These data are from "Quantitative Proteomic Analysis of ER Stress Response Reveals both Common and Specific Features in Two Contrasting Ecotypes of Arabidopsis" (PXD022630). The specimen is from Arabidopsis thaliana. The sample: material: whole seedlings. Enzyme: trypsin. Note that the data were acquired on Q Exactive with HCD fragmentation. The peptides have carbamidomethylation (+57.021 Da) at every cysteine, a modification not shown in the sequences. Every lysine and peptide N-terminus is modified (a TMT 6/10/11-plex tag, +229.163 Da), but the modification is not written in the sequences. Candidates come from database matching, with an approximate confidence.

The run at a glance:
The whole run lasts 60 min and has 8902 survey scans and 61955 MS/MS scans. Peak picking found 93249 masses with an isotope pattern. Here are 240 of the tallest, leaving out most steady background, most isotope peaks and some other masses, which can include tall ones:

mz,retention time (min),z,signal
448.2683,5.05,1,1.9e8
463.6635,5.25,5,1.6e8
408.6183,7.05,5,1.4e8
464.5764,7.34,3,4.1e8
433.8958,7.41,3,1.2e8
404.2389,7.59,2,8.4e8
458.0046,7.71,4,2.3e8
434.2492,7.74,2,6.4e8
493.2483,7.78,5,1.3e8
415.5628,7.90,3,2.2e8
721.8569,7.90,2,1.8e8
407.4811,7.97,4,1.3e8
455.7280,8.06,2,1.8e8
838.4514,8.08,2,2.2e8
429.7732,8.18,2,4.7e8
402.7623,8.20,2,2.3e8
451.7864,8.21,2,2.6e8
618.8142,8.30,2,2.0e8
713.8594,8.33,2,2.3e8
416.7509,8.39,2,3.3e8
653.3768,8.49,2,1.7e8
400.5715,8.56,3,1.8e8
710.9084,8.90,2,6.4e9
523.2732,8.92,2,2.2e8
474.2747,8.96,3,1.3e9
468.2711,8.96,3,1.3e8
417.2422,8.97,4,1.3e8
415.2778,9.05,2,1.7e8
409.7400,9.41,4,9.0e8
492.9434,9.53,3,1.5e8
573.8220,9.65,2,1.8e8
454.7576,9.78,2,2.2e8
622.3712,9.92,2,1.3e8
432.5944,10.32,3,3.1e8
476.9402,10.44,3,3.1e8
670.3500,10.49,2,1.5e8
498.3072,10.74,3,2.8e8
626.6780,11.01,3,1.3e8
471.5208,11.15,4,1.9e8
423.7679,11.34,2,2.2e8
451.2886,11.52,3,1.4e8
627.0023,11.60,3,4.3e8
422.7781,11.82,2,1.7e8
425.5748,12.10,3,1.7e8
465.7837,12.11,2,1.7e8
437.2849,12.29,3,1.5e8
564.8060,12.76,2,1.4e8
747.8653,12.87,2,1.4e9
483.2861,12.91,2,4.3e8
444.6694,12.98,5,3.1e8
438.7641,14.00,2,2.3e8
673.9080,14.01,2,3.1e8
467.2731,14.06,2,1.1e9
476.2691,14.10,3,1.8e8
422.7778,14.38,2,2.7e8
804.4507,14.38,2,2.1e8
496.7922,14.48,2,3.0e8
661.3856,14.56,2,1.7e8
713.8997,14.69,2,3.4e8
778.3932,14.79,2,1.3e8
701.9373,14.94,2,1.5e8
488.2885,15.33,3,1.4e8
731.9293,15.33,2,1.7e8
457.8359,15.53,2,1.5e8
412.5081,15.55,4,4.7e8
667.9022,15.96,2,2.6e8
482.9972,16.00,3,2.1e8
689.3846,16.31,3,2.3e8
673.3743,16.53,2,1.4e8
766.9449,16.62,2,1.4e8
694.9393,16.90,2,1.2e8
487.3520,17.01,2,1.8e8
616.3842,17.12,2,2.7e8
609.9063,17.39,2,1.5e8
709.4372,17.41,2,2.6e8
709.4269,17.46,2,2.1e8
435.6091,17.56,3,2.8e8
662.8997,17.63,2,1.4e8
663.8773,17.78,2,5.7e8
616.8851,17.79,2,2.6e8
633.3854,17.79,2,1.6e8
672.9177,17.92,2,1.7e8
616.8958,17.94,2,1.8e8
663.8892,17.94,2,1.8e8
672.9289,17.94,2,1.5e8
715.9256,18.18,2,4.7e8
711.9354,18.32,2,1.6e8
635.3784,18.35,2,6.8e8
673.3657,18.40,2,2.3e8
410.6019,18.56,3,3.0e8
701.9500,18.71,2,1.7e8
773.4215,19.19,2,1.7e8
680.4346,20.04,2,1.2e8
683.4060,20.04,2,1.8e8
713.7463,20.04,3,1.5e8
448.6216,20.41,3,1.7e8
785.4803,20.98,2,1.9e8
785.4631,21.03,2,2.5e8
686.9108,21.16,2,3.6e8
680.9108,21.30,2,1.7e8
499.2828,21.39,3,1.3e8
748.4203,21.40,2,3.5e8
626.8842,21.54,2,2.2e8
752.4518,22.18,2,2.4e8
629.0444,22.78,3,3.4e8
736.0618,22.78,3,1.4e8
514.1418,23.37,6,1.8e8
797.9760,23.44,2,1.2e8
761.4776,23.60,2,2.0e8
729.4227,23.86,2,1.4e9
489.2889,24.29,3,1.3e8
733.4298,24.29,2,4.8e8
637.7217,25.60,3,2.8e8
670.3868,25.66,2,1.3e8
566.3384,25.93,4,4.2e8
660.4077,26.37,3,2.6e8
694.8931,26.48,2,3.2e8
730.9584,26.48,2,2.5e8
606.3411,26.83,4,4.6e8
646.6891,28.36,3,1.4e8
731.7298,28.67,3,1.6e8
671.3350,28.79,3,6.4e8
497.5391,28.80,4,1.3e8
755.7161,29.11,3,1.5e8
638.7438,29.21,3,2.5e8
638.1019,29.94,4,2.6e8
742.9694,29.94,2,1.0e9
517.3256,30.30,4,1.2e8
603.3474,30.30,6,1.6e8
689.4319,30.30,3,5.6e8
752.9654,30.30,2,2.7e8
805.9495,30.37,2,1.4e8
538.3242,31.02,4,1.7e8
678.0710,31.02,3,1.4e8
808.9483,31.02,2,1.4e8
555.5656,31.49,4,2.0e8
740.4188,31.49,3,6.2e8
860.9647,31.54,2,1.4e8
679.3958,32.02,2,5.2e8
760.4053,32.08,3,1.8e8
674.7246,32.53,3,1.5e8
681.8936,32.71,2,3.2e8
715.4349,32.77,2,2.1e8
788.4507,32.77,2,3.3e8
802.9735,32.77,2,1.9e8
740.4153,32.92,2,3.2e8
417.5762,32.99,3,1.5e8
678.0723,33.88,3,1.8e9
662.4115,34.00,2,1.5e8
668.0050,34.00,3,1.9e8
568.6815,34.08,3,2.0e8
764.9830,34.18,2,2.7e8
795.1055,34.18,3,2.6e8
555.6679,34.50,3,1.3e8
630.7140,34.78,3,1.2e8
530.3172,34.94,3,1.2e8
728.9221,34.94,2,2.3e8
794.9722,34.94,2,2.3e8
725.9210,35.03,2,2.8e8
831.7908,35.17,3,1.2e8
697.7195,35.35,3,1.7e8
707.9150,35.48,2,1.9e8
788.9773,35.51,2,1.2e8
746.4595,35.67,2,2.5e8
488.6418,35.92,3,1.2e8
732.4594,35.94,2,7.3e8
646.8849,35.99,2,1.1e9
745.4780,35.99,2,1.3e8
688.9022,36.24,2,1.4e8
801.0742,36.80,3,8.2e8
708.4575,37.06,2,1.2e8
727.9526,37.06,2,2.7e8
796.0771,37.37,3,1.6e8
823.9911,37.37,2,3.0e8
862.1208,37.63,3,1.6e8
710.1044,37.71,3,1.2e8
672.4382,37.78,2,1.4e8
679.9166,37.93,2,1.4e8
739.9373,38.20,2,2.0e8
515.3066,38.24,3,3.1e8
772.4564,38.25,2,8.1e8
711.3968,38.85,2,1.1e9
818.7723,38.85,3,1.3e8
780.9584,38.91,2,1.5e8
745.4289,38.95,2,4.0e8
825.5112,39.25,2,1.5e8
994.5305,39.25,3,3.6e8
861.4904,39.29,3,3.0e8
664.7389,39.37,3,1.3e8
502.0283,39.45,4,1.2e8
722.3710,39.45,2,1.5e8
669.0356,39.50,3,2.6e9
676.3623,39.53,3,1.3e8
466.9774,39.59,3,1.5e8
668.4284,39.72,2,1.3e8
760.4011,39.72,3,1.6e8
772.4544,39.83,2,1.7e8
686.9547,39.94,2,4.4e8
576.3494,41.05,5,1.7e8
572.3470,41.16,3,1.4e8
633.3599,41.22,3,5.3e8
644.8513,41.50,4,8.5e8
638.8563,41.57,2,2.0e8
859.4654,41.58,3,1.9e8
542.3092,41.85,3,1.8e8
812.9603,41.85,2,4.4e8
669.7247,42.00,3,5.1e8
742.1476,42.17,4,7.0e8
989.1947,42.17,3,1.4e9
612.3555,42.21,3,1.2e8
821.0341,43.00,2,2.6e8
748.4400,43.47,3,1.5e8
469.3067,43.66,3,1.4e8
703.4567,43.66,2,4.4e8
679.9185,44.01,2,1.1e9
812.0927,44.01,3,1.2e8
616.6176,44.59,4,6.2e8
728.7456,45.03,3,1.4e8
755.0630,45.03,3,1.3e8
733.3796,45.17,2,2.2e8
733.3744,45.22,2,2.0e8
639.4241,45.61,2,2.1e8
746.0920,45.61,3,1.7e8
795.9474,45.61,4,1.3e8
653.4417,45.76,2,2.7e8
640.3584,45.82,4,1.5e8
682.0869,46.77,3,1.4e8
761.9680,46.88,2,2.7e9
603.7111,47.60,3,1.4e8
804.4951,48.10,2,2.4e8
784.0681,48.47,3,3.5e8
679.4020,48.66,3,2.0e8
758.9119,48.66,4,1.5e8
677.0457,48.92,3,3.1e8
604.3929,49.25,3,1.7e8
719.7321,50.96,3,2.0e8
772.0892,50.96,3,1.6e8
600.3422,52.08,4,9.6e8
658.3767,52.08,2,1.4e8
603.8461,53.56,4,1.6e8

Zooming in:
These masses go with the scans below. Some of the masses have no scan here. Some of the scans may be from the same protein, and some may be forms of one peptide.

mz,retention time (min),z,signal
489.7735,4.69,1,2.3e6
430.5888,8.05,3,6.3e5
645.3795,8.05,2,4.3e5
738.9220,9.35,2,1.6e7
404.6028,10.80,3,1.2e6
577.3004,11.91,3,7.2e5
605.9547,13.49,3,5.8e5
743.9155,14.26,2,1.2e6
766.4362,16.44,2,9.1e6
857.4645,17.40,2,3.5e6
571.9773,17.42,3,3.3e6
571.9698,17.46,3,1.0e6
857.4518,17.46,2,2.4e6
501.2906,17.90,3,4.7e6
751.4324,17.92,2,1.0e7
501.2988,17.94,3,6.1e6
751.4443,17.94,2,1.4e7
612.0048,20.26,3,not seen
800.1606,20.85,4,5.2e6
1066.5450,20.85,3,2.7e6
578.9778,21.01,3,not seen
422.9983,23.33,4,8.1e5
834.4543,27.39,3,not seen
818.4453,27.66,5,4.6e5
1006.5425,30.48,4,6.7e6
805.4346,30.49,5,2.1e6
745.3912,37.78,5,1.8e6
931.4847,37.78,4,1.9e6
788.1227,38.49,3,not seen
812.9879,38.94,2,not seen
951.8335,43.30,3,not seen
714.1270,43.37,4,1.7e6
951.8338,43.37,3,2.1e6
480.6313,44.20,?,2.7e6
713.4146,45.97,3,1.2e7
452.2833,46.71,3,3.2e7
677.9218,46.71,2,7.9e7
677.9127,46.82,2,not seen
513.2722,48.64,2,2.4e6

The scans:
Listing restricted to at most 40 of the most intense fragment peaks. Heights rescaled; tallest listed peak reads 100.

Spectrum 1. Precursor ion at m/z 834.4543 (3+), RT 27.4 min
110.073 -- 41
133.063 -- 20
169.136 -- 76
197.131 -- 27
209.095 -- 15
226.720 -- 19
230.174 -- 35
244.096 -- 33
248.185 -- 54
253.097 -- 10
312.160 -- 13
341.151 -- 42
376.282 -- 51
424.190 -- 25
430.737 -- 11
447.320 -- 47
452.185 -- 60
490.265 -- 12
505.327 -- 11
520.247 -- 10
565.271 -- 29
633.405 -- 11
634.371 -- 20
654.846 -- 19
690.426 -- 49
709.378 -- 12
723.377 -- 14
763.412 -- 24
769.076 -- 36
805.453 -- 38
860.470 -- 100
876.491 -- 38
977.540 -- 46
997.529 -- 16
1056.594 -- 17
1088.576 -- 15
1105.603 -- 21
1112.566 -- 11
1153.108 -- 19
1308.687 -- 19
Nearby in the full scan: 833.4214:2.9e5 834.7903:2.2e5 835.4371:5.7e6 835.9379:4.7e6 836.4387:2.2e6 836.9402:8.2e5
Fragment ions:
  376.28 y1
  505.33 y2
  634.37 y3
  763.41 y4
  860.47 y5
  430.74 y5^2+
  997.53 y6
  1112.57 y7
  490.27 y6-18^2+
  110.07 Imm-H
  230.17 intact tag
Peptide: PVPVSESVVEHDHPEEEK [very likely]
Protein: Dehydrin COR47 (COR47, P31168)

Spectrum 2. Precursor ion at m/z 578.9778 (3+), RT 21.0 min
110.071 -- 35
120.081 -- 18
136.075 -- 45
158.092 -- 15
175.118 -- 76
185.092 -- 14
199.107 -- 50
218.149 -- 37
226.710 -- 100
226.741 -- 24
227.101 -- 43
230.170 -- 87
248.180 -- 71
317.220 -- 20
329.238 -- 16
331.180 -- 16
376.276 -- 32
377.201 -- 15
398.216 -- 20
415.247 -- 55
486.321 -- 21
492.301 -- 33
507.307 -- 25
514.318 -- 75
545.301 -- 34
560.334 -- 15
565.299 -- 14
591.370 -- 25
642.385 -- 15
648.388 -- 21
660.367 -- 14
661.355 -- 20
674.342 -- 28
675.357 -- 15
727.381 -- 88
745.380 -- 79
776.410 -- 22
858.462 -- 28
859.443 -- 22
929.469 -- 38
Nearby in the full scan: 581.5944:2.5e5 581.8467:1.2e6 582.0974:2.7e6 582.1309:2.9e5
Fragment ions:
  175.12 y1
  545.30 y4
  674.34 y5
  745.38 y6
  858.46 y7
  415.25 b2
  514.32 b3
  661.36 b4
  158.09 y1-17
  398.22 b2-17
  486.32 a3
  230.17 intact tag
Peptide: GQVM[Oxidation]DTLAEIQER [near certain]
Protein: Syntaxin-132 (SYP132, Q8VZU2)

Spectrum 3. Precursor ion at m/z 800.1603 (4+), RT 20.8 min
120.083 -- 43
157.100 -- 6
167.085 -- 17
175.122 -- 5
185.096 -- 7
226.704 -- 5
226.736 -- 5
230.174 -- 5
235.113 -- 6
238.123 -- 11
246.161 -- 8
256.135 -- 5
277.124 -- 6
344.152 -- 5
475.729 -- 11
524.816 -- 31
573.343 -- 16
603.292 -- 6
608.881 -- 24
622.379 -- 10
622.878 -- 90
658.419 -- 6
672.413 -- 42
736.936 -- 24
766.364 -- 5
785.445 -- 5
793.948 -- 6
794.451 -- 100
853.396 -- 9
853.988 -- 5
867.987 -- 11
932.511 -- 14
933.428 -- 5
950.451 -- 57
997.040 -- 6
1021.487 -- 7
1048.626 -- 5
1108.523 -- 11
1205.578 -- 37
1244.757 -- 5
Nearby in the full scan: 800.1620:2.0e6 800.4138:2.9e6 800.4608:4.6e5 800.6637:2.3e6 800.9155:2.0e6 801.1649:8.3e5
Fragment ions:
  175.12 y1
  246.16 y2
  766.36 y6
  853.40 y7
  950.45 y8
  475.73 y8^2+
  1021.49 y9
  1108.52 y10
  1205.58 y11
  603.29 y11^2+
  1048.63 b6
  524.82 b6^2+
  573.34 b7^2+
  1244.76 b8
  622.88 b8^2+
  672.41 b9^2+
  736.94 b10^2+
  794.45 b11^2+
  867.99 b12^2+
  932.51 b13^2+
  997.04 b14^2+
  933.43 y8-17
  785.45 b11-18^2+
  157.10 int(PS-28)
  167.09 int(PS-18)
  185.10 int(PS)
  238.12 int(PSA-18)
  256.14 int(PSA)
  277.12 int(FE)
  344.15 int(VED)
  120.08 Imm-F
  230.17 intact tag
Peptide: KETSSGPVVEDFEEPSAPSNYNEAR [near certain]
Protein: Cell division protein FtsZ homolog 2-1, chloroplastic (FTSZ2-1, O82533)

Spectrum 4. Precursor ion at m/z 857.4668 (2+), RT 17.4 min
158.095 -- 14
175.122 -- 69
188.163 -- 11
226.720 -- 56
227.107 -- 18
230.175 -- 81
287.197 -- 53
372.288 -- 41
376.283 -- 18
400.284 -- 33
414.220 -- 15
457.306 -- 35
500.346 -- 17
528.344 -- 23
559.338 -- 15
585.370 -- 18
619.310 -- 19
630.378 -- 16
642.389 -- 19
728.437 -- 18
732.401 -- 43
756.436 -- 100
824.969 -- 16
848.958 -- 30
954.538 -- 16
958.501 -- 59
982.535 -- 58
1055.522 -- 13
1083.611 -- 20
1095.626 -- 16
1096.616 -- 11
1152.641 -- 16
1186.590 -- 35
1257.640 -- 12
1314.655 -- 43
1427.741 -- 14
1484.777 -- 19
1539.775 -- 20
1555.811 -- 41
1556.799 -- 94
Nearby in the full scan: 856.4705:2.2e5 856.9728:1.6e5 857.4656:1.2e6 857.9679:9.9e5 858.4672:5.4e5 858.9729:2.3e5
Fragment ions:
  175.12 y1
  619.31 y6
  732.40 y7
  958.50 y9
  1186.59 y12
  1257.64 y13
  1314.66 y14
  1427.74 y15
  287.20 b1
  400.28 b2
  457.31 b3
  528.34 b4
  585.37 b5
  642.39 b6
  756.44 b7
  982.54 b9
  1095.63 b10
  1152.64 b11
  158.10 y1-17
  414.22 y4-17
  1055.52 y10-17
  372.29 a2
  500.35 a4
  728.44 a7
  954.54 a9
  848.96 precursor-17^2+
  227.11 int(PE)
  230.18 intact tag
  1096.62 b10 13C
Peptide: GLGAGGNPEIGMNAAR [near certain]
Protein: Cell division protein FtsZ homolog 2-1, chloroplastic (FTSZ2-1, O82533)

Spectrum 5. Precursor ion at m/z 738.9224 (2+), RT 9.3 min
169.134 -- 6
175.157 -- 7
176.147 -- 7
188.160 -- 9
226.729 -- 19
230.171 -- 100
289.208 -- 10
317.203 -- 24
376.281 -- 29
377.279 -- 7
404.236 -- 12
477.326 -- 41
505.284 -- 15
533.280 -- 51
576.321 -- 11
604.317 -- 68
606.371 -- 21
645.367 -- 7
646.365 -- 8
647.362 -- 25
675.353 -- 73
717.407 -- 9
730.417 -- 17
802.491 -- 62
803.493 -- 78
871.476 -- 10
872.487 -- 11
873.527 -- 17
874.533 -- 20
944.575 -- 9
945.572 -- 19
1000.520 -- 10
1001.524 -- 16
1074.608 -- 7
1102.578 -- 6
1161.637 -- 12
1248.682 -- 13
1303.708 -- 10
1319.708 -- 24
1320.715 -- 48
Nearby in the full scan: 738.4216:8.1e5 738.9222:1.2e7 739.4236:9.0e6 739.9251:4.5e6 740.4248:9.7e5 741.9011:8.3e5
Fragment ions:
  376.28 y1
  477.33 y2
  606.37 y3
  802.49 y5
  873.53 y6
  944.58 y7
  317.20 b1
  404.24 b2
  533.28 b3
  604.32 b4
  675.35 b5
  871.48 b7
  1000.52 b8
  289.21 a1
  505.28 a3
  576.32 a4
  647.36 a5
  230.17 intact tag
  377.28 y1 13C
  872.49 b7 13C
Peptide: SSEAAPVETK [near certain]
Protein: Patellin-1 (PATL1, Q56WK6)

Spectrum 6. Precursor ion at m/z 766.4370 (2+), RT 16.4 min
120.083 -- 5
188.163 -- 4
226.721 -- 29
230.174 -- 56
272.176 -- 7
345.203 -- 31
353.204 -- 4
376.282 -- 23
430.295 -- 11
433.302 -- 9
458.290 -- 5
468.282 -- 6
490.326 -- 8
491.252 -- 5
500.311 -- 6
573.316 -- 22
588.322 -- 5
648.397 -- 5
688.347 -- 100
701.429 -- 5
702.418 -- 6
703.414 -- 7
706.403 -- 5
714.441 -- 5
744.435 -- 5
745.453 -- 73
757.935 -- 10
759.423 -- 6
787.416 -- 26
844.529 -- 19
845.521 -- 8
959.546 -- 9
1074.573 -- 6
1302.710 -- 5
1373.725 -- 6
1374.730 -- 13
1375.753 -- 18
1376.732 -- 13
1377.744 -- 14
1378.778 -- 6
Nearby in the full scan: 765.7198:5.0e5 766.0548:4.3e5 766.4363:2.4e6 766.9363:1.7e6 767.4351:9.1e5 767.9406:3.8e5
Fragment ions:
  376.28 y1
  490.33 y2
  648.40 y4
  745.45 y5
  844.53 y6
  959.55 y7
  1074.57 y8
  345.20 b1
  458.29 b2
  573.32 b3
  688.35 b4
  787.42 b5
  430.30 a2
  759.42 a5
  230.17 intact tag
  845.52 y6 13C
Peptide: DIDDVPGTNK [near certain]
Protein: Alpha-dioxygenase 1 (DOX1, Q9SGH6)

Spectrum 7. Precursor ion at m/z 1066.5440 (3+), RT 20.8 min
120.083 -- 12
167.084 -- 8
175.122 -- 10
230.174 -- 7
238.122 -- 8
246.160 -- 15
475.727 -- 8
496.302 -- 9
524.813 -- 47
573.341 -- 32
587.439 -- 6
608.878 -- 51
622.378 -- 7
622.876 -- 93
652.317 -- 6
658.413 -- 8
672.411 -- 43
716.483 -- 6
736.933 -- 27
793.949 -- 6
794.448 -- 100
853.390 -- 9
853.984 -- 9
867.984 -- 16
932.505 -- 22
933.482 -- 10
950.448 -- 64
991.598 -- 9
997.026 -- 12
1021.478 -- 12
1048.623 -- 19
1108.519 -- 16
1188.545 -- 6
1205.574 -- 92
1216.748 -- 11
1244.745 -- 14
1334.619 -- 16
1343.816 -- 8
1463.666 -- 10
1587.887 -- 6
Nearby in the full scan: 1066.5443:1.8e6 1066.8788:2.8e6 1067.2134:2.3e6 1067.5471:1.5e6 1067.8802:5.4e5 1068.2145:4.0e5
The same neutral mass as scan 3, in a different charge state and at about the same time. Shared peaks include that scan's y1, y2, y7, y8, y8^2+, y9, y10 and y11.
Fragment ions:
  175.12 y1
  246.16 y2
  652.32 y5
  853.39 y7
  950.45 y8
  475.73 y8^2+
  1021.48 y9
  1108.52 y10
  1205.57 y11
  1334.62 y12
  1463.67 y13
  587.44 b1
  716.48 b2
  991.60 b5
  496.30 b5^2+
  1048.62 b6
  524.81 b6^2+
  573.34 b7^2+
  1244.75 b8
  622.88 b8^2+
  1343.82 b9
  672.41 b9^2+
  736.93 b10^2+
  1587.89 b11
  794.45 b11^2+
  867.98 b12^2+
  932.51 b13^2+
  997.03 b14^2+
  1188.55 y11-17
  1216.75 a8
  120.08 Imm-F
  230.17 intact tag
Peptide: KETSSGPVVEDFEEPSAPSNYNEAR [near certain]
Protein: Cell division protein FtsZ homolog 2-1, chloroplastic (FTSZ2-1, O82533)

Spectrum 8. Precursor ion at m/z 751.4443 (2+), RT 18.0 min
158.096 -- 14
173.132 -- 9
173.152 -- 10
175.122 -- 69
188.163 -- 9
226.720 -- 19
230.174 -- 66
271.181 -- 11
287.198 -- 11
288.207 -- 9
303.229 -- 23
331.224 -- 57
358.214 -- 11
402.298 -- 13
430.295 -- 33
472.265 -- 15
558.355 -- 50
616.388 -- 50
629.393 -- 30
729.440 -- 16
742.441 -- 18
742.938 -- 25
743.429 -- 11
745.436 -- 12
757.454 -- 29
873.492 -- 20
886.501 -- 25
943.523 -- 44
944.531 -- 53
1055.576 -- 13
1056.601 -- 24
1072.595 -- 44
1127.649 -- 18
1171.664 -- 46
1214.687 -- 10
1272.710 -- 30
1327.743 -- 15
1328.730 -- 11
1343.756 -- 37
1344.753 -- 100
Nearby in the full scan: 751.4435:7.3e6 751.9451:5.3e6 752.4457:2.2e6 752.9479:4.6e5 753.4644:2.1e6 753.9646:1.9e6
Fragment ions:
  175.12 y1
  288.21 y2
  616.39 y6
  745.44 y7
  873.49 y8
  944.53 y9
  1072.60 y10
  1171.66 y11
  331.22 b1
  430.30 b2
  558.36 b3
  629.39 b4
  757.45 b5
  886.50 b6
  943.52 b7
  1056.60 b8
  1127.65 b9
  1214.69 b10
  158.10 y1-17
  271.18 y2-17
  358.21 y3-17
  1055.58 y10-17
  303.23 a1
  402.30 a2
  742.44 precursor-18^2+
  742.94 precursor-17^2+
  230.17 intact tag
  743.43 precursor-17^2+ 13C
Peptide: TVQAQEGLASLR [near certain]
Protein: Cell division protein FtsZ homolog 2-1, chloroplastic (FTSZ2-1, O82533)

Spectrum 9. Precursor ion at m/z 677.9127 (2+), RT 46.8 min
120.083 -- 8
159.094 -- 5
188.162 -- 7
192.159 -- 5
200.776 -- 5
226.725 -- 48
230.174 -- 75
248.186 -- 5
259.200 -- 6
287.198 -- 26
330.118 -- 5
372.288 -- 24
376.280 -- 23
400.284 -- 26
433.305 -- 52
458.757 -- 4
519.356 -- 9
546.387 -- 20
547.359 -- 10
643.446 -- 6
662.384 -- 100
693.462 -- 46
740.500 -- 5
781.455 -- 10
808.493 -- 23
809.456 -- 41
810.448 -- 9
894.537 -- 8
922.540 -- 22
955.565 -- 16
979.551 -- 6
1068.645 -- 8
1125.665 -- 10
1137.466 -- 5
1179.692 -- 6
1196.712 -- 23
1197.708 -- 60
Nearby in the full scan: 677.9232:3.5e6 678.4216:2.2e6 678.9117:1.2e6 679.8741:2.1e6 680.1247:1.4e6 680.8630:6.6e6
Fragment ions:
  376.28 y1
  433.31 y2
  546.39 y3
  693.46 y4
  808.49 y5
  955.57 y6
  1068.65 y7
  287.20 b1
  400.28 b2
  547.36 b3
  662.38 b4
  809.46 b5
  922.54 b6
  979.55 b7
  259.20 a1
  372.29 a2
  519.36 a3
  781.46 a5
  894.54 a6
  120.08 Imm-F
  230.17 intact tag
  810.45 b5 13C
Peptide: GLFDFLGK [very likely]
Protein: Dehydrin COR47 (COR47, P31168) (or a close relative)

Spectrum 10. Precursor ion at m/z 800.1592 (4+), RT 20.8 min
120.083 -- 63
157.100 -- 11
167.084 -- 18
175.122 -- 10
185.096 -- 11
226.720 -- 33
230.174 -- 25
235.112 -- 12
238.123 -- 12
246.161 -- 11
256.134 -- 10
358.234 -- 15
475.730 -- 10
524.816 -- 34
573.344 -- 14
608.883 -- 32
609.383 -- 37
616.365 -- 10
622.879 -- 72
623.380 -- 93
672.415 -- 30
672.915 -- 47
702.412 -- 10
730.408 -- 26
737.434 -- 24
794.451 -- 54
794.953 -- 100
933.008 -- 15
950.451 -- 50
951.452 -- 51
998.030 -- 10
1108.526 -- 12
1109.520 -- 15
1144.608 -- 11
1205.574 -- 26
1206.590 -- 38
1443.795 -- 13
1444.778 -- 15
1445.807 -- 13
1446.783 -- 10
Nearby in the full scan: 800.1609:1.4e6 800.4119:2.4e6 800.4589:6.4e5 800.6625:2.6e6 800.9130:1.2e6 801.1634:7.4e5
Same neutral mass as scan 7, in a different charge state and at about the same time. Recurring here: that scan's b9^2+, b11^2+, y1, y2, y8, y8^2+, y10 and y11.
Fragment ions:
  175.12 y1
  246.16 y2
  950.45 y8
  475.73 y8^2+
  1108.53 y10
  1205.57 y11
  524.82 b6^2+
  573.34 b7^2+
  622.88 b8^2+
  672.42 b9^2+
  794.45 b11^2+
  238.12 int(PSA-18)
  256.13 int(PSA)
  120.08 Imm-F
  230.17 intact tag
  623.38 b8^2+ 13C
  672.92 b9^2+ 13C
  794.95 b11^2+ 13C
  951.45 y8 13C
  1109.52 y10 13C
  1206.59 y11 13C
Peptide: KETSSGPVVEDFEEPSAPSNYNEAR [very likely]
Protein: Cell division protein FtsZ homolog 2-1, chloroplastic (FTSZ2-1, O82533)

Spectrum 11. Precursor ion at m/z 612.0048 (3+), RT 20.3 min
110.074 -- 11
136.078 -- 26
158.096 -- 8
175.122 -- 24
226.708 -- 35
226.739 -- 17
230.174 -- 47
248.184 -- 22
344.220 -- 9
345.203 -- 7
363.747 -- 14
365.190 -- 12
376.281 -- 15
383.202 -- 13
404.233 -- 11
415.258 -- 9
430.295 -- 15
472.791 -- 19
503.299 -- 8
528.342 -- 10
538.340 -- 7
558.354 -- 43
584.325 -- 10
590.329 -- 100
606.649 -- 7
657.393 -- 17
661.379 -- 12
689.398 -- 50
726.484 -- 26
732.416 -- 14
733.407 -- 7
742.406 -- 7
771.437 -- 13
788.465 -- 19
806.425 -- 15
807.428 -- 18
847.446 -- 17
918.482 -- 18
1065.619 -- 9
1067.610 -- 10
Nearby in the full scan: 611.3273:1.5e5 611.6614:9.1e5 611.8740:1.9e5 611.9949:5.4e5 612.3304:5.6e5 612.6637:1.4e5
Fragment ions:
  175.12 y1
  404.23 y4
  503.30 y5
  590.33 y6
  661.38 y7
  732.42 y8
  847.45 y9
  918.48 y10
  430.30 b2
  558.35 b3
  689.40 b4
  788.47 b5
  158.10 y1-17
  771.44 b5-17
  230.17 intact tag
  733.41 y8 13C
Peptide: TVQMVQADAASVGATR [near certain]
Protein: Cell division protein FtsZ homolog 2-1, chloroplastic (FTSZ2-1, O82533)

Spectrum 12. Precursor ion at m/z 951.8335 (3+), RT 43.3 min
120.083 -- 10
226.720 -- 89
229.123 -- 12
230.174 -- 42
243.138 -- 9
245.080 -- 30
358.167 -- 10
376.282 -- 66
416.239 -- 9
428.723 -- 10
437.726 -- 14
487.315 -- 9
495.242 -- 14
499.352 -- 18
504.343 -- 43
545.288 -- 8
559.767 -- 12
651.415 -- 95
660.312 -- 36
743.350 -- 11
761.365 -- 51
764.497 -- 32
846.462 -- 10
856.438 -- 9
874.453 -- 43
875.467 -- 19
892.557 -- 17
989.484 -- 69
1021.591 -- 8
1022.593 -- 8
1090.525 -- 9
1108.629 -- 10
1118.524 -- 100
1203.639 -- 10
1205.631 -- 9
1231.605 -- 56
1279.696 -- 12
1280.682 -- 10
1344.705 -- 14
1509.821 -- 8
Fragment ions:
  376.28 y1
  504.34 y2
  651.42 y3
  764.50 y4
  892.56 y5
  1021.59 y6
  1108.63 y7
  1279.70 y9
  1509.82 y11
  416.24 b2
  545.29 b3
  660.31 b4
  761.37 b5
  874.45 b6
  989.48 b7
  1118.52 b8
  1231.61 b9
  1344.71 b10
  487.32 y2-17
  1205.63 y8-17
  743.35 b5-18
  856.44 b6-18
  846.46 a6
  1090.53 a8
  229.12 int(ID)
  243.14 int(EL)
  245.08 int(DE)
  358.17 int(IDE)
  120.08 Imm-F
  230.17 intact tag
  875.47 b6 13C
  1022.59 y6 13C
  1280.68 y9 13C
Peptide: ADEDTIDELIETGNSEQIFQK [near certain]
Protein: Syntaxin-132 (SYP132, Q8VZU2)

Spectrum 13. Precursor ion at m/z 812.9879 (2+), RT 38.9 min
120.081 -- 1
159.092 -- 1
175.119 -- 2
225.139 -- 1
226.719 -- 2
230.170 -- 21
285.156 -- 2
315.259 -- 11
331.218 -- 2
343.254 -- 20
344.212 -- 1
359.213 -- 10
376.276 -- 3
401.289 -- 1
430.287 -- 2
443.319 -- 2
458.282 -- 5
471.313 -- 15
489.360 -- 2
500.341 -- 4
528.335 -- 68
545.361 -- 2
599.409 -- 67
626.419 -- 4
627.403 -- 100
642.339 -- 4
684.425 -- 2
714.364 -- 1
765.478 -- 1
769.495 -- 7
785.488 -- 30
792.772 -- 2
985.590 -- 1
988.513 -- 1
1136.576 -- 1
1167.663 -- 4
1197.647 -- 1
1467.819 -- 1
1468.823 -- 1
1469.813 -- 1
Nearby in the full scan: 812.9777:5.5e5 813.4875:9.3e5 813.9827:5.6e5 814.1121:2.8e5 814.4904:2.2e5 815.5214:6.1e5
Fragment ions:
  376.28 y1
  489.36 y2
  765.48 y4
  1167.66 y8
  359.21 b1
  458.28 b2
  1136.58 b8
  331.22 a1
  430.29 a2
  120.08 Imm-F
  230.17 intact tag
Peptide: EVPTGFFEIK [very likely]
Protein: Alpha-dioxygenase 1 (DOX1, Q9SGH6)

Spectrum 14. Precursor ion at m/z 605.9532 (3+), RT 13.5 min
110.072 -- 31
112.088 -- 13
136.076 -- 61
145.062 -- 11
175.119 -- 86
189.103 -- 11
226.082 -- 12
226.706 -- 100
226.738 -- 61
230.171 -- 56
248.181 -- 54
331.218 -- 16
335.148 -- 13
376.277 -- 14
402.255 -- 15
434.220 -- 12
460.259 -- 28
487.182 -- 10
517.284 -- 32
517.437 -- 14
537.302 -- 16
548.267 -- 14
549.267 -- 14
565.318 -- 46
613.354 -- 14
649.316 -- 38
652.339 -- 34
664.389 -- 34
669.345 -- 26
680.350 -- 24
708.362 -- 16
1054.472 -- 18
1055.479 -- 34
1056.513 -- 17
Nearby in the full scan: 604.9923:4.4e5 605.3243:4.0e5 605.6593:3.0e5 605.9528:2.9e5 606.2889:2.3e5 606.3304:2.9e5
Fragment ions:
  175.12 y1
  335.15 y2
  434.22 y3
  548.27 y4
  649.32 y5
  331.22 b1
  460.26 b2
  517.28 b3
  680.35 b4
  1054.47 b8
  112.09 Imm-R-17
  136.08 Imm-Y
  230.17 intact tag
Peptide: TEGYSGDDLTNVCR [very likely]
Protein: Katanin p60 ATPase-containing subunit A1 (AAA1, Q9SEX2)

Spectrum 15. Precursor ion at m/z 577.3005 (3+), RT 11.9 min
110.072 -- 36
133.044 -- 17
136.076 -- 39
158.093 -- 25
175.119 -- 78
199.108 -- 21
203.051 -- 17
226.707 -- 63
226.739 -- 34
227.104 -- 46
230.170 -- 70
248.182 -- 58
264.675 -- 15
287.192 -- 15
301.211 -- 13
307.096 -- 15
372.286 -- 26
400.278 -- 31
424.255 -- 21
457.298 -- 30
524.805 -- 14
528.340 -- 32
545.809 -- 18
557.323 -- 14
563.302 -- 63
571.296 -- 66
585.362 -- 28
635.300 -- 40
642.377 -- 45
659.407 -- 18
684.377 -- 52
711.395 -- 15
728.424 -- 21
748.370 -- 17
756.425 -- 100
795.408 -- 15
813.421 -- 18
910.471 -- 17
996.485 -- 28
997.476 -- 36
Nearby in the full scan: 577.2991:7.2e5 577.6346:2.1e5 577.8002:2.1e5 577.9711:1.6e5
Compared with scan 4, this peptide measures about 15.96 Da heavier. Shared peaks include that scan's b1, b2, b3, b4, b5, b6, b7 and y1. Shifted by that mass: that scan's y7 to 748.37.
Fragment ions:
  175.12 y1
  635.30 y6
  748.37 y7
  287.19 b1
  400.28 b2
  457.30 b3
  528.34 b4
  585.36 b5
  642.38 b6
  756.43 b7
  158.09 y1-17
  684.38 y7-64
  813.42 y8-64
  910.47 y9-64
  372.29 a2
  728.42 a7
  571.30 precursor-18^3+
  199.11 int(PE-28)
  227.10 int(PE)
  230.17 intact tag
Peptide: GLGAGGNPEIGM[Oxidation]NAAR [very likely]
Protein: Cell division protein FtsZ homolog 2-1, chloroplastic (FTSZ2-1, O82533)

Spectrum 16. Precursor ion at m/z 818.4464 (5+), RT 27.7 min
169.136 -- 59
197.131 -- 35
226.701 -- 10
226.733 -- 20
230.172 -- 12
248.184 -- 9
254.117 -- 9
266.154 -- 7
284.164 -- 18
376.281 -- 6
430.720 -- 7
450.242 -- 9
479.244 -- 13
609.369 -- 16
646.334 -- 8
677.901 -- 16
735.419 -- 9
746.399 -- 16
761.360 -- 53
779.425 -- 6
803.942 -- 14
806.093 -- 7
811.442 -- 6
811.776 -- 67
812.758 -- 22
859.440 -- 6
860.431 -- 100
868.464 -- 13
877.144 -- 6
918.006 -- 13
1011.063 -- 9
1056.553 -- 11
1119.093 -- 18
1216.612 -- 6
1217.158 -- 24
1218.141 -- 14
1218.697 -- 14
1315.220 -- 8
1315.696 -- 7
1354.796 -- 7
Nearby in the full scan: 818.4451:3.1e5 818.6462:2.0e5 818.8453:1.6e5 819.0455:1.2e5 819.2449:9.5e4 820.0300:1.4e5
Fragment ions:
  376.28 y1
  609.37 y6^2+
  1354.80 y7
  677.90 y7^2+
  735.42 y8^2+
  803.94 y9^2+
  868.46 y10^2+
  918.01 y11^2+
  1011.06 y13^2+
  1119.09 y15^2+
  746.40 y15^3+
  779.43 y16^3+
  1217.16 y17^2+
  811.78 y17^3+
  1315.22 y19^2+
  877.14 y19^3+
  646.33 b4
  761.36 b5
  860.43 b6
  1056.55 b8
  169.14 int(VP-28)
  197.13 int(VP)
  266.15 int(PVS-18)
  284.16 int(PVS)
  230.17 intact tag
Peptide: TAEDDVPVSTTIPVPVSESVVEHDHPEEEKK at M+1 [near certain]
Protein: Dehydrin COR47 (COR47, P31168)

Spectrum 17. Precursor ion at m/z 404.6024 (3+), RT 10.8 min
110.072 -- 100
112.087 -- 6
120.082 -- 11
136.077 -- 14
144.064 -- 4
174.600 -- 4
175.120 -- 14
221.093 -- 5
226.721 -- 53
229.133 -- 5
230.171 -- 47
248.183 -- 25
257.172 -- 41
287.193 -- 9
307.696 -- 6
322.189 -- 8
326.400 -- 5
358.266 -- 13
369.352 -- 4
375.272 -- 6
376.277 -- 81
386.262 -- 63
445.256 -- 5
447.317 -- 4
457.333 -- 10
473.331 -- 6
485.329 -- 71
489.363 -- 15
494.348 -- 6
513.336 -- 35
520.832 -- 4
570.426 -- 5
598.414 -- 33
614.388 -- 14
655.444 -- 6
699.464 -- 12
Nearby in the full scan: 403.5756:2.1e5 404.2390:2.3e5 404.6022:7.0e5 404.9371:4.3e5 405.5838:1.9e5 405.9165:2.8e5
Fragment ions:
  376.28 y1
  513.34 y2
  257.17 y2^2+
  614.39 y3
  307.70 y3^2+
  287.19 b1
  386.26 b2
  485.33 b3
  598.41 b4
  699.46 b5
  358.27 a2
  457.33 a3
  570.43 a4
  110.07 Imm-H
  230.17 intact tag
Peptide: GVVLTHK [very likely]
Protein: 4-coumarate--CoA ligase 3 (4CL3, Q9S777)

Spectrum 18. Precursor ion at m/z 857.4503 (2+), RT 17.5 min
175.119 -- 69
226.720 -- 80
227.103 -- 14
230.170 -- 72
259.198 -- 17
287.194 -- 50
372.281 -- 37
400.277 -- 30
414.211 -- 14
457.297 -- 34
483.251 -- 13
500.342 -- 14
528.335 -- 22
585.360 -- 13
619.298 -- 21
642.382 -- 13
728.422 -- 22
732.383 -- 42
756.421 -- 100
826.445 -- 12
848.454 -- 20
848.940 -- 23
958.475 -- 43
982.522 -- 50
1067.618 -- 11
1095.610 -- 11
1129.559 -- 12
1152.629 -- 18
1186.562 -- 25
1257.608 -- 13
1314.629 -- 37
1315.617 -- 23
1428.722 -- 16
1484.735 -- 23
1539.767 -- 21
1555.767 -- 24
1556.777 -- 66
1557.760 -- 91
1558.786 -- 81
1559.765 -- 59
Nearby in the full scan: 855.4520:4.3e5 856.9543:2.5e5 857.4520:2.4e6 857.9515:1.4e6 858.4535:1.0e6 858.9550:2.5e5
Same precursor as scan 4 and at about the same time. The peaks in common include scan 4's b6, b7, b9, b10, b11, y1, y6 and y14.
Fragment ions:
  175.12 y1
  619.30 y6
  732.38 y7
  958.48 y9
  1129.56 y11
  1186.56 y12
  1257.61 y13
  1314.63 y14
  287.19 b1
  400.28 b2
  457.30 b3
  528.34 b4
  585.36 b5
  642.38 b6
  756.42 b7
  982.52 b9
  1095.61 b10
  1152.63 b11
  1539.77 b15
  414.21 y4-17
  259.20 a1
  372.28 a2
  500.34 a4
  728.42 a7
  1067.62 a10
  848.45 precursor-18^2+
  848.94 precursor-17^2+
  227.10 int(PE)
  230.17 intact tag
  1315.62 y14 13C
Peptide: GLGAGGNPEIGMNAAR [very likely]
Protein: Cell division protein FtsZ homolog 2-1, chloroplastic (FTSZ2-1, O82533)

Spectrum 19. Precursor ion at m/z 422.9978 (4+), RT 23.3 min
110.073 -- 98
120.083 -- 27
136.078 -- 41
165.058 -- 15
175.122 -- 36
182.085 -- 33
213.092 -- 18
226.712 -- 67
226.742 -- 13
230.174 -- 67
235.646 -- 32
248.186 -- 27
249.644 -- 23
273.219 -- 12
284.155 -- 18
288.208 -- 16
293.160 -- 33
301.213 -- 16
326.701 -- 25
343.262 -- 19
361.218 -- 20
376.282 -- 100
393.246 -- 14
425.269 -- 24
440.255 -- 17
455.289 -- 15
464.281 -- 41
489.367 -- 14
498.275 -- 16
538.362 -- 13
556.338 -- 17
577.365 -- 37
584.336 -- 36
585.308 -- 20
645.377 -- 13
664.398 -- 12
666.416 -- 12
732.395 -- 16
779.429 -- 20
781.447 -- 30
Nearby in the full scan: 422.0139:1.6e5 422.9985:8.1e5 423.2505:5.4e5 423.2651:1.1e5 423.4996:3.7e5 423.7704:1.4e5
Fragment ions:
  175.12 y1
  288.21 y2
  425.27 y3
  538.36 y4
  666.42 y5
  781.45 y6
  361.22 b1
  498.28 b2
  249.64 b2^2+
  585.31 b3
  293.16 b3^2+
  284.16 b3-18^2+
  110.07 Imm-H
  230.17 intact tag
Peptide: MHSLLPDQLHIR [near certain]
Protein: a variant or close relative of Alpha-dioxygenase 1 (DOX1, Q9SGH6)

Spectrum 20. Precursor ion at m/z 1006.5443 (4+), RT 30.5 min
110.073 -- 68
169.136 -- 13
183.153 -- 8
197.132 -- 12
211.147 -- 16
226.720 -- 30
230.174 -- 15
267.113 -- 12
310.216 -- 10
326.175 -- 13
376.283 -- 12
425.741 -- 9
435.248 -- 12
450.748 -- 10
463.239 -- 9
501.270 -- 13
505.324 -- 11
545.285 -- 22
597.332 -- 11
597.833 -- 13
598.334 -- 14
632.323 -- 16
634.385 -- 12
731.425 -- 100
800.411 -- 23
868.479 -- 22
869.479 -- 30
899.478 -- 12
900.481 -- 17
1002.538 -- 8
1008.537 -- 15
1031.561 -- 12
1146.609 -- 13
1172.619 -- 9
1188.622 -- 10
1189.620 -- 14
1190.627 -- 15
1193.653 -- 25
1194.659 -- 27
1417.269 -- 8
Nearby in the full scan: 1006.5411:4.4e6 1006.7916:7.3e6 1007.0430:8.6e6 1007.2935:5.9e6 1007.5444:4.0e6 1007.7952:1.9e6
Fragment ions:
  376.28 y1
  505.32 y2
  634.39 y3
  731.43 y4
  868.48 y5
  1193.65 y8
  597.33 y8^2+
  1008.54 y25^3+
  545.29 b3
  632.32 b4
  800.41 b6
  899.48 b7
  1188.62 b10
  425.74 y5-18^2+
  169.14 int(PV-28)
  183.15 int(PL-28)
  197.13 int(PV)
  211.15 int(PL)
  267.11 int(EH)
  310.22 int(PLV)
  326.18 int(PVE)
  463.24 int(EHPV)
  110.07 Imm-H
  230.17 intact tag
  597.83 y8^2+ 13C
  598.33 y8^2+ 13C2
  1189.62 b10 13C
  1190.63 b10 13C2
  1194.66 y8 13C
Peptide: AEDSPAVTSTPLVVTEHPVEPTTELPVEHPEEK [very likely]
Protein: Dehydrin COR47 (COR47, P31168)

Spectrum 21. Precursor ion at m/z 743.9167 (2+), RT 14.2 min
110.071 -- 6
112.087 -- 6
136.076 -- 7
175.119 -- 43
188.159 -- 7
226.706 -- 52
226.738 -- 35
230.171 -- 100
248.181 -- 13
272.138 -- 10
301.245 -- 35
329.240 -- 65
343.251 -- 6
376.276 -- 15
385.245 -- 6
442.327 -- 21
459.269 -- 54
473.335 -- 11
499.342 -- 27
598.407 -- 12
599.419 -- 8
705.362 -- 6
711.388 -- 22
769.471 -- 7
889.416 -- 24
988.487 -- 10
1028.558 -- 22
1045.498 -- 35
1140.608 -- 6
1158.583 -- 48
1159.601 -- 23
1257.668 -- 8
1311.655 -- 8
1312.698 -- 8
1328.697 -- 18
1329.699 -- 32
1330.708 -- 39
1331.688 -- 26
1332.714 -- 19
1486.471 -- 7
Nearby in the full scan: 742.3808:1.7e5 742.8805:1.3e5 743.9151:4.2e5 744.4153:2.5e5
Fragment ions:
  175.12 y1
  459.27 y4
  889.42 y10
  988.49 y11
  1045.50 y12
  1158.58 y13
  329.24 b1
  442.33 b2
  499.34 b3
  598.41 b4
  769.47 b7
  1028.56 b10
  1312.70 b13
  272.14 y2-17
  1140.61 y13-18
  301.25 a1
  112.09 Imm-R-17
  230.17 intact tag
  599.42 b4 13C
  1159.60 y13 13C
Peptide: VIGVGGGGSN[Deamidated]AVNR [very likely]
Protein: Cell division protein FtsZ homolog 2-1, chloroplastic (FTSZ2-1, O82533) (or a close relative)

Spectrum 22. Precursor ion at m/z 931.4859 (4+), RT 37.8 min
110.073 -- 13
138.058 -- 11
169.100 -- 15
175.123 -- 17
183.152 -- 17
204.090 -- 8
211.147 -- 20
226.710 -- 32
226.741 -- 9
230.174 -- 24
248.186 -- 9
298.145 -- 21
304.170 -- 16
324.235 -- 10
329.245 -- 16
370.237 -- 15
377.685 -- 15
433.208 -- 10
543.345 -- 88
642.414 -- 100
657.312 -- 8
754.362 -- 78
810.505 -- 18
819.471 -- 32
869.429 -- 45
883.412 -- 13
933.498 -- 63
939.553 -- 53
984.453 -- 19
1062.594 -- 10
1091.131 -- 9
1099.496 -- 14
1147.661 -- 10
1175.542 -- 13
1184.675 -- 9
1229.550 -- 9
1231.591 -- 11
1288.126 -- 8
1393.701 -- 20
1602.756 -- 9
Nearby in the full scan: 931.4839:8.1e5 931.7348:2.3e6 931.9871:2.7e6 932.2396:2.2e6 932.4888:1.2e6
Fragment ions:
  175.12 y1
  304.17 y2
  433.21 y3
  657.31 y5
  754.36 y6
  377.69 y6^2+
  883.41 y7
  984.45 y8
  1099.50 y9
  329.25 b1
  543.35 b3
  642.41 b4
  810.51 b6
  939.55 b7
  169.10 int(PA)
  183.15 int(PL-28)
  211.15 int(PL)
  298.15 int(PAE)
  324.24 int(PLL)
  110.07 Imm-H
  230.17 intact tag
Peptide: VVDVPAEPLLLTYRPDDGLTTEDTEPSHEER [very likely]
Protein: Putative clathrin assembly protein At2g01600 (At2g01600, Q8LBH2)

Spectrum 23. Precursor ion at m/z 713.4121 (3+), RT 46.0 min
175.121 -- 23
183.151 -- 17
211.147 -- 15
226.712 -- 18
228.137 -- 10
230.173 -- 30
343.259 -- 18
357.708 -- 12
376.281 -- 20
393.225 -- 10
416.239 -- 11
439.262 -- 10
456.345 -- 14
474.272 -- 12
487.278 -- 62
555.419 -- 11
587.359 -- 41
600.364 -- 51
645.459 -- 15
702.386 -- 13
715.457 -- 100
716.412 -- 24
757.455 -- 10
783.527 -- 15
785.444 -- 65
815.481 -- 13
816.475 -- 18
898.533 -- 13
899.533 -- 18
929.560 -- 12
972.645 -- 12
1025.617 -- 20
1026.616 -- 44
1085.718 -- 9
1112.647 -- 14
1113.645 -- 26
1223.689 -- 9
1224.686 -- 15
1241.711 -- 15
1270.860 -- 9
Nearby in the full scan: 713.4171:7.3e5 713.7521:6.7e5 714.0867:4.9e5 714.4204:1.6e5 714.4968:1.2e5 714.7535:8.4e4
Fragment ions:
  175.12 y1
  474.27 y4
  587.36 y5
  702.39 y6
  815.48 y7
  1025.62 y9
  1112.65 y10
  416.24 b2
  487.28 b3
  600.36 b4
  785.44 b6
  898.53 b7
  1223.69 y11-17
  757.46 a6
  183.15 int(PL-28)
  211.15 int(PL)
  228.14 int(LN)
  439.26 int(PLLD)
  230.17 intact tag
Peptide: DAALNAIQSPLLDIGIER [near certain]
Protein: Cell division protein FtsZ homolog 2-1, chloroplastic (FTSZ2-1, O82533) (or a close relative)

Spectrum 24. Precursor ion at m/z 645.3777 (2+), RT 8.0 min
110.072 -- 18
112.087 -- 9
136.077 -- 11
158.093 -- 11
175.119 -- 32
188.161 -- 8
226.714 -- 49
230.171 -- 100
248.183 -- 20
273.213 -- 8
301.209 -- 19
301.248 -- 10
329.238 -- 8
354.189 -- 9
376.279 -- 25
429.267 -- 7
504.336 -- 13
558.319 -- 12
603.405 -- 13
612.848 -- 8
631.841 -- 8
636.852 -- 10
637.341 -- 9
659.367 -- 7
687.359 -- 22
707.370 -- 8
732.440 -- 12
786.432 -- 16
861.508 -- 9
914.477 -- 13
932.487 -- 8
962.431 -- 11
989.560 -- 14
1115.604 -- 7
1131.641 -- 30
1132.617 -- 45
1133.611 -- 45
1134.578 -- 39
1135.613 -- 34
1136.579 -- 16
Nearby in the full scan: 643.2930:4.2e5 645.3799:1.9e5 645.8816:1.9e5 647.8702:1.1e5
Fragment ions:
  376.28 y1
  504.34 y2
  603.41 y3
  732.44 y4
  861.51 y5
  989.56 y6
  301.21 b1
  429.27 b2
  558.32 b3
  687.36 b4
  786.43 b5
  914.48 b6
  273.21 a1
  659.37 a4
  636.85 precursor-17^2+
  230.17 intact tag
Peptide: AQEEVQK [very likely]
Protein: Patellin-1 (PATL1, Q56WK6)

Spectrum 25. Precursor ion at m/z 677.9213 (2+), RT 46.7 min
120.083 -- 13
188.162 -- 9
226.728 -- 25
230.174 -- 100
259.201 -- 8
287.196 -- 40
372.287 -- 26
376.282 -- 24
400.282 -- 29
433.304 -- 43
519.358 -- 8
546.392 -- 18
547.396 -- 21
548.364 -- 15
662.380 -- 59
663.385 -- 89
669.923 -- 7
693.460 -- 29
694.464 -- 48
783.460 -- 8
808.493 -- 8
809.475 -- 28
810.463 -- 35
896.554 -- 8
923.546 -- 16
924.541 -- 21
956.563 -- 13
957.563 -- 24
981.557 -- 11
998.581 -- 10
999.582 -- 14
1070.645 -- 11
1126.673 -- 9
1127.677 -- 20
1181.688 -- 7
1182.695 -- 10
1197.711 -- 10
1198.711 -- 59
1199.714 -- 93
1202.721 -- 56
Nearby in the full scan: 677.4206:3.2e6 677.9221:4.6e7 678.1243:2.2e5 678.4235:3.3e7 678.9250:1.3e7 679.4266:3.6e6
Same precursor as scan 9 and at about the same time. Shared peaks include scan 9's b1, b2, b4, y1, y2, y3, y4 and y5.
Fragment ions:
  376.28 y1
  433.30 y2
  546.39 y3
  693.46 y4
  808.49 y5
  287.20 b1
  400.28 b2
  662.38 b4
  259.20 a1
  372.29 a2
  519.36 a3
  120.08 Imm-F
  230.17 intact tag
Peptide: GLFDFLGK [near certain]
Protein: Dehydrin COR47 (COR47, P31168) (or a close relative)

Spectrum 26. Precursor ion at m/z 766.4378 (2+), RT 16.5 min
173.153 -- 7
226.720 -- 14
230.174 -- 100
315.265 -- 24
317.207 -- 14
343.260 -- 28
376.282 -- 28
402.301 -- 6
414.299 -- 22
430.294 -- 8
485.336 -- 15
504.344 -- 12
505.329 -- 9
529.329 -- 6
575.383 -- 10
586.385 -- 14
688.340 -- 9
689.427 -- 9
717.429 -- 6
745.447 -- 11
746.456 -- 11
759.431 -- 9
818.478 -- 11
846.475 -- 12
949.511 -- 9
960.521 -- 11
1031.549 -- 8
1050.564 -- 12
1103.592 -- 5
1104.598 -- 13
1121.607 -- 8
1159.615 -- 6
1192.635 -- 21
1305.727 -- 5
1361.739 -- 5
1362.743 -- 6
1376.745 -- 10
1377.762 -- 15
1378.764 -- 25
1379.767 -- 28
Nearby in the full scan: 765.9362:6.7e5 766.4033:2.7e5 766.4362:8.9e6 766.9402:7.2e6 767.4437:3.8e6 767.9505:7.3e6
Same precursor as scan 6 and at about the same time. The peaks in common include that scan's b4, y1 and y5.
Fragment ions:
  376.28 y1
  745.45 y5
  688.34 b4
  317.21 a1
  430.29 a2
  230.17 intact tag
Peptide: DIDDVPGTNK [very likely]
Protein: Alpha-dioxygenase 1 (DOX1, Q9SGH6)

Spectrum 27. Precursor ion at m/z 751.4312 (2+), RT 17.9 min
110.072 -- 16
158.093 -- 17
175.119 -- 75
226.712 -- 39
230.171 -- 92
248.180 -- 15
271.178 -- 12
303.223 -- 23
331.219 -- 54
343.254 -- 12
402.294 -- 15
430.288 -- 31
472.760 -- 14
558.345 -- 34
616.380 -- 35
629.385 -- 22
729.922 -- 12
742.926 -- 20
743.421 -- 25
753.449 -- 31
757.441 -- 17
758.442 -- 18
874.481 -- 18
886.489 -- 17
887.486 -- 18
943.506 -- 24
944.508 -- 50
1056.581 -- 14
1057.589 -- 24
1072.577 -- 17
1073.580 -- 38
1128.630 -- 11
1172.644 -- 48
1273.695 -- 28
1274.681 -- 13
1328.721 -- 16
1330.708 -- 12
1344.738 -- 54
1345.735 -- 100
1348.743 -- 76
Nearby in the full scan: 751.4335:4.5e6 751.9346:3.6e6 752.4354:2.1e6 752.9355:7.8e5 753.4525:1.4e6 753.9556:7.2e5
The same precursor as scan 8 and at about the same time. Recurring here: that scan's b4, b5, b6, b7, b8, y1, y6 and y10.
Fragment ions:
  175.12 y1
  616.38 y6
  472.76 y9^2+
  1072.58 y10
  331.22 b1
  430.29 b2
  558.35 b3
  629.39 b4
  757.44 b5
  886.49 b6
  943.51 b7
  1056.58 b8
  158.09 y1-17
  271.18 y2-17
  303.22 a1
  402.29 a2
  230.17 intact tag
  887.49 b6 13C
Peptide: TVQAQEGLASLR [very likely]
Protein: Cell division protein FtsZ homolog 2-1, chloroplastic (FTSZ2-1, O82533)

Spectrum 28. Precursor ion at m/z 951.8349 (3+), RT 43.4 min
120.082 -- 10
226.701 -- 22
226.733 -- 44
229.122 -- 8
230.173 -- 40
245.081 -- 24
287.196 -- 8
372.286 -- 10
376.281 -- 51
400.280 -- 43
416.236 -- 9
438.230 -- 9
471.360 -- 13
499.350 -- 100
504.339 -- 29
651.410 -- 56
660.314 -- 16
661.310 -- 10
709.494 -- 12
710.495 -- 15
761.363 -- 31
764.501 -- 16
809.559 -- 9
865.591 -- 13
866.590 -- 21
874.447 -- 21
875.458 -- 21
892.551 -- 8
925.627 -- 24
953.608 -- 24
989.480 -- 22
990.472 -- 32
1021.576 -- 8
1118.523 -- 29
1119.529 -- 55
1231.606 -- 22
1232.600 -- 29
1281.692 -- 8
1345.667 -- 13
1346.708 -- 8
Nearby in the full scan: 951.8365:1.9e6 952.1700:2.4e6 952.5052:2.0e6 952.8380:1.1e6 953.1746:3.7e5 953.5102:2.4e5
The same precursor as scan 12 and at about the same time. Recurring here: scan 12's b7, b8, b9, y1, y2, y3, y4 and y5.
Fragment ions:
  376.28 y1
  504.34 y2
  651.41 y3
  764.50 y4
  892.55 y5
  416.24 b2
  660.31 b4
  761.36 b5
  874.45 b6
  989.48 b7
  1118.52 b8
  1231.61 b9
  120.08 Imm-F
  230.17 intact tag
  661.31 b4 13C
  875.46 b6 13C
  1232.60 b9 13C
Peptide: ADEDTIDELIETGNSEQIFQK [near certain]
Protein: Syntaxin-132 (SYP132, Q8VZU2)

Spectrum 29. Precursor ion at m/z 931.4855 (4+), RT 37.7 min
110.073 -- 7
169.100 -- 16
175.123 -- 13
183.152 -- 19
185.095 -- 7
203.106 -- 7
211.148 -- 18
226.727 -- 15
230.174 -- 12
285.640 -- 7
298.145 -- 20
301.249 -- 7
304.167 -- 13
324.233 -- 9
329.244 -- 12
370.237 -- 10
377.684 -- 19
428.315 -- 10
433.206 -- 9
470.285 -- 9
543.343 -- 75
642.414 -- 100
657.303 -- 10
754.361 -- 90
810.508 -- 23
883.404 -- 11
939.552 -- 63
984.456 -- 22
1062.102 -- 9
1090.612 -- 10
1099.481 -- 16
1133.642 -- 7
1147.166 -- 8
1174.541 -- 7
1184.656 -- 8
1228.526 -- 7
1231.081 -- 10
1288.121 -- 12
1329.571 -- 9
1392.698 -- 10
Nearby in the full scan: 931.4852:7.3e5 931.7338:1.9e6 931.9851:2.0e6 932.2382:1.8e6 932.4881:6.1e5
The same precursor as scan 22 and at about the same time. Recurring here: that scan's y1, y2, y5, y6, y6^2+, y7, y8 and y9.
Fragment ions:
  175.12 y1
  304.17 y2
  285.64 y4^2+
  657.30 y5
  754.36 y6
  377.68 y6^2+
  883.40 y7
  984.46 y8
  1099.48 y9
  1228.53 y10
  1329.57 y11
  1174.54 y20^2+
  1231.08 y21^2+
  1392.70 y24^2+
  329.24 b1
  428.32 b2
  543.34 b3
  642.41 b4
  810.51 b6
  939.55 b7
  1062.10 b17^2+
  1090.61 b18^2+
  1147.17 b19^2+
  301.25 a1
  169.10 int(PA)
  183.15 int(PL-28)
  185.10 int(PS)
  203.11 int(TT)
  211.15 int(PL)
  298.15 int(PAE)
  324.23 int(PLL)
  110.07 Imm-H
  230.17 intact tag
Peptide: VVDVPAEPLLLTYRPDDGLTTEDTEPSHEER [near certain]
Protein: Putative clathrin assembly protein At2g01600 (At2g01600, Q8LBH2)

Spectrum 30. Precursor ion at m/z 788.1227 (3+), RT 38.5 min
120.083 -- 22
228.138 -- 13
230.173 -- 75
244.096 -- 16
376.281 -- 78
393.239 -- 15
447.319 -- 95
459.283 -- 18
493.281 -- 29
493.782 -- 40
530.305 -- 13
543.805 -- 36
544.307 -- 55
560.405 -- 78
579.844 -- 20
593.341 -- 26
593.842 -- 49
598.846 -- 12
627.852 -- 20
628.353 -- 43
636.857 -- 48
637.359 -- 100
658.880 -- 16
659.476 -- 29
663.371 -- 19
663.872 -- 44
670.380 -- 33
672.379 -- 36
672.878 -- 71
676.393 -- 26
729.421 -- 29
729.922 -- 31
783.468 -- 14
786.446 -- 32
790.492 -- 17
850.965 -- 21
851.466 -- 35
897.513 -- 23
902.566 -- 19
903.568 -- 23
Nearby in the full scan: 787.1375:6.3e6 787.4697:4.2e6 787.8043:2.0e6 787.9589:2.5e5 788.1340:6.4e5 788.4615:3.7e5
Fragment ions:
  376.28 y1
  447.32 y2
  676.39 y4
  459.28 b3
  670.38 b5
  783.47 b6
  897.51 b7
  120.08 Imm-F
  230.17 intact tag
Peptide: TAGPNLNLQGFEVIDNAK at M+3 [likely]; TAGPNLNLQ[Deamidated]GFEVIDNAK at M+2 [long shot]
Either deamidation, or the instrument picked a heavier isotope.
Protein: Peroxidase 71 (PER71, Q43387)

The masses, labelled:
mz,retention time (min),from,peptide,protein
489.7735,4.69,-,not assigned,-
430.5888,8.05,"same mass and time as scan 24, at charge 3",AQEEVQK,PATL1
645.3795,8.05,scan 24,AQEEVQK,PATL1
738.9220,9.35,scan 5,SSEAAPVETK,PATL1
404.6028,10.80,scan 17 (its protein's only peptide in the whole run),GVVLTHK,4CL3 (rests on one peptide)
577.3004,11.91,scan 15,GLGAGGNPEIGM[Oxidation]NAAR,FTSZ2-1
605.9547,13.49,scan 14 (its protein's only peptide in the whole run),TEGYSGDDLTNVCR,AAA1 (rests on one peptide)
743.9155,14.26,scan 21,VIGVGGGGSN[Deamidated]AVNR,FTSZ2-1 (or a close relative)
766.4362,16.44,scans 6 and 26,DIDDVPGTNK,DOX1
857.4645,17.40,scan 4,GLGAGGNPEIGMNAAR,FTSZ2-1
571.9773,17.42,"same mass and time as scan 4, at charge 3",GLGAGGNPEIGMNAAR,FTSZ2-1
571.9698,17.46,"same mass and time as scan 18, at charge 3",GLGAGGNPEIGMNAAR,FTSZ2-1
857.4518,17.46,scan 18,GLGAGGNPEIGMNAAR,FTSZ2-1
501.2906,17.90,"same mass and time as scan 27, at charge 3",TVQAQEGLASLR,FTSZ2-1
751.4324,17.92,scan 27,TVQAQEGLASLR,FTSZ2-1
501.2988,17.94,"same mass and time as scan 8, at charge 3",TVQAQEGLASLR,FTSZ2-1
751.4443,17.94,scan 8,TVQAQEGLASLR,FTSZ2-1
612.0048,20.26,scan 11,TVQMVQADAASVGATR,FTSZ2-1
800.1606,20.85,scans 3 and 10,KETSSGPVVEDFEEPSAPSNYNEAR,FTSZ2-1
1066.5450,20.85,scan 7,KETSSGPVVEDFEEPSAPSNYNEAR,FTSZ2-1
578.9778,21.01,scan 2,GQVM[Oxidation]DTLAEIQER,SYP132
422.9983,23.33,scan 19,MHSLLPDQLHIR,a variant or close relative of DOX1
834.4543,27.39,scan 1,PVPVSESVVEHDHPEEEK,COR47
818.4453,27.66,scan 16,TAEDDVPVSTTIPVPVSESVVEHDHPEEEKK at M+1,COR47
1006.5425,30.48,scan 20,AEDSPAVTSTPLVVTEHPVEPTTELPVEHPEEK,COR47
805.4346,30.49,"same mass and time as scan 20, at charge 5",AEDSPAVTSTPLVVTEHPVEPTTELPVEHPEEK,COR47
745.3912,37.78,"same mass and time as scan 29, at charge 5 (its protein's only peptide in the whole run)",VVDVPAEPLLLTYRPDDGLTTEDTEPSHEER,At2g01600 (rests on one peptide)
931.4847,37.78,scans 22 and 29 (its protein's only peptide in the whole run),VVDVPAEPLLLTYRPDDGLTTEDTEPSHEER,At2g01600 (rests on one peptide)
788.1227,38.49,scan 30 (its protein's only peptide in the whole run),TAGPNLNLQGFEVIDNAK at M+3 (uncertain),PER71 (rests on one peptide)
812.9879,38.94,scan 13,EVPTGFFEIK,DOX1
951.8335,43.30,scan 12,ADEDTIDELIETGNSEQIFQK,SYP132
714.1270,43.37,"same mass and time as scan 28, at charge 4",ADEDTIDELIETGNSEQIFQK,SYP132
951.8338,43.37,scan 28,ADEDTIDELIETGNSEQIFQK,SYP132
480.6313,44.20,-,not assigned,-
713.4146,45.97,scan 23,DAALNAIQSPLLDIGIER,FTSZ2-1 (or a close relative)
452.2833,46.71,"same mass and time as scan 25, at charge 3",GLFDFLGK,COR47 (or a close relative)
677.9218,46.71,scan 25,GLFDFLGK,COR47 (or a close relative)
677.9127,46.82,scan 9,GLFDFLGK,COR47 (or a close relative)
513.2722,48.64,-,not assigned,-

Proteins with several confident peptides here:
- Scans 1, 9, 16, 20 and 25: 4 peptides of Dehydrin COR47 (COR47, P31168). These scans cover residues 33-40, 154-184 and 202-234 of its 265 residues. 1 of the peptides could also come from a close relative.
- Scans 2, 12 and 28: 2 peptides of Syntaxin-132 (SYP132, Q8VZU2). These scans cover residues 170-190 and 198-210 of its 304 residues.
- Scans 3, 4, 7, 8, 10, 11, 15, 18, 21, 23 and 27: 6 peptides of Cell division protein FtsZ homolog 2-1, chloroplastic (FTSZ2-1, O82533). These scans cover residues 96-120, 123-136, 177-192, 253-264, 348-365 and 434-449 of its 478 residues. 2 of the peptides could also come from a close relative.
- Scans 5 and 24: 2 peptides of Patellin-1 (PATL1, Q56WK6). These scans cover residues 2-8 and 168-177 of its 573 residues.
- Scans 6, 13, 19 and 26: 3 peptides of Alpha-dioxygenase 1 (DOX1, Q9SGH6) or of its close relatives.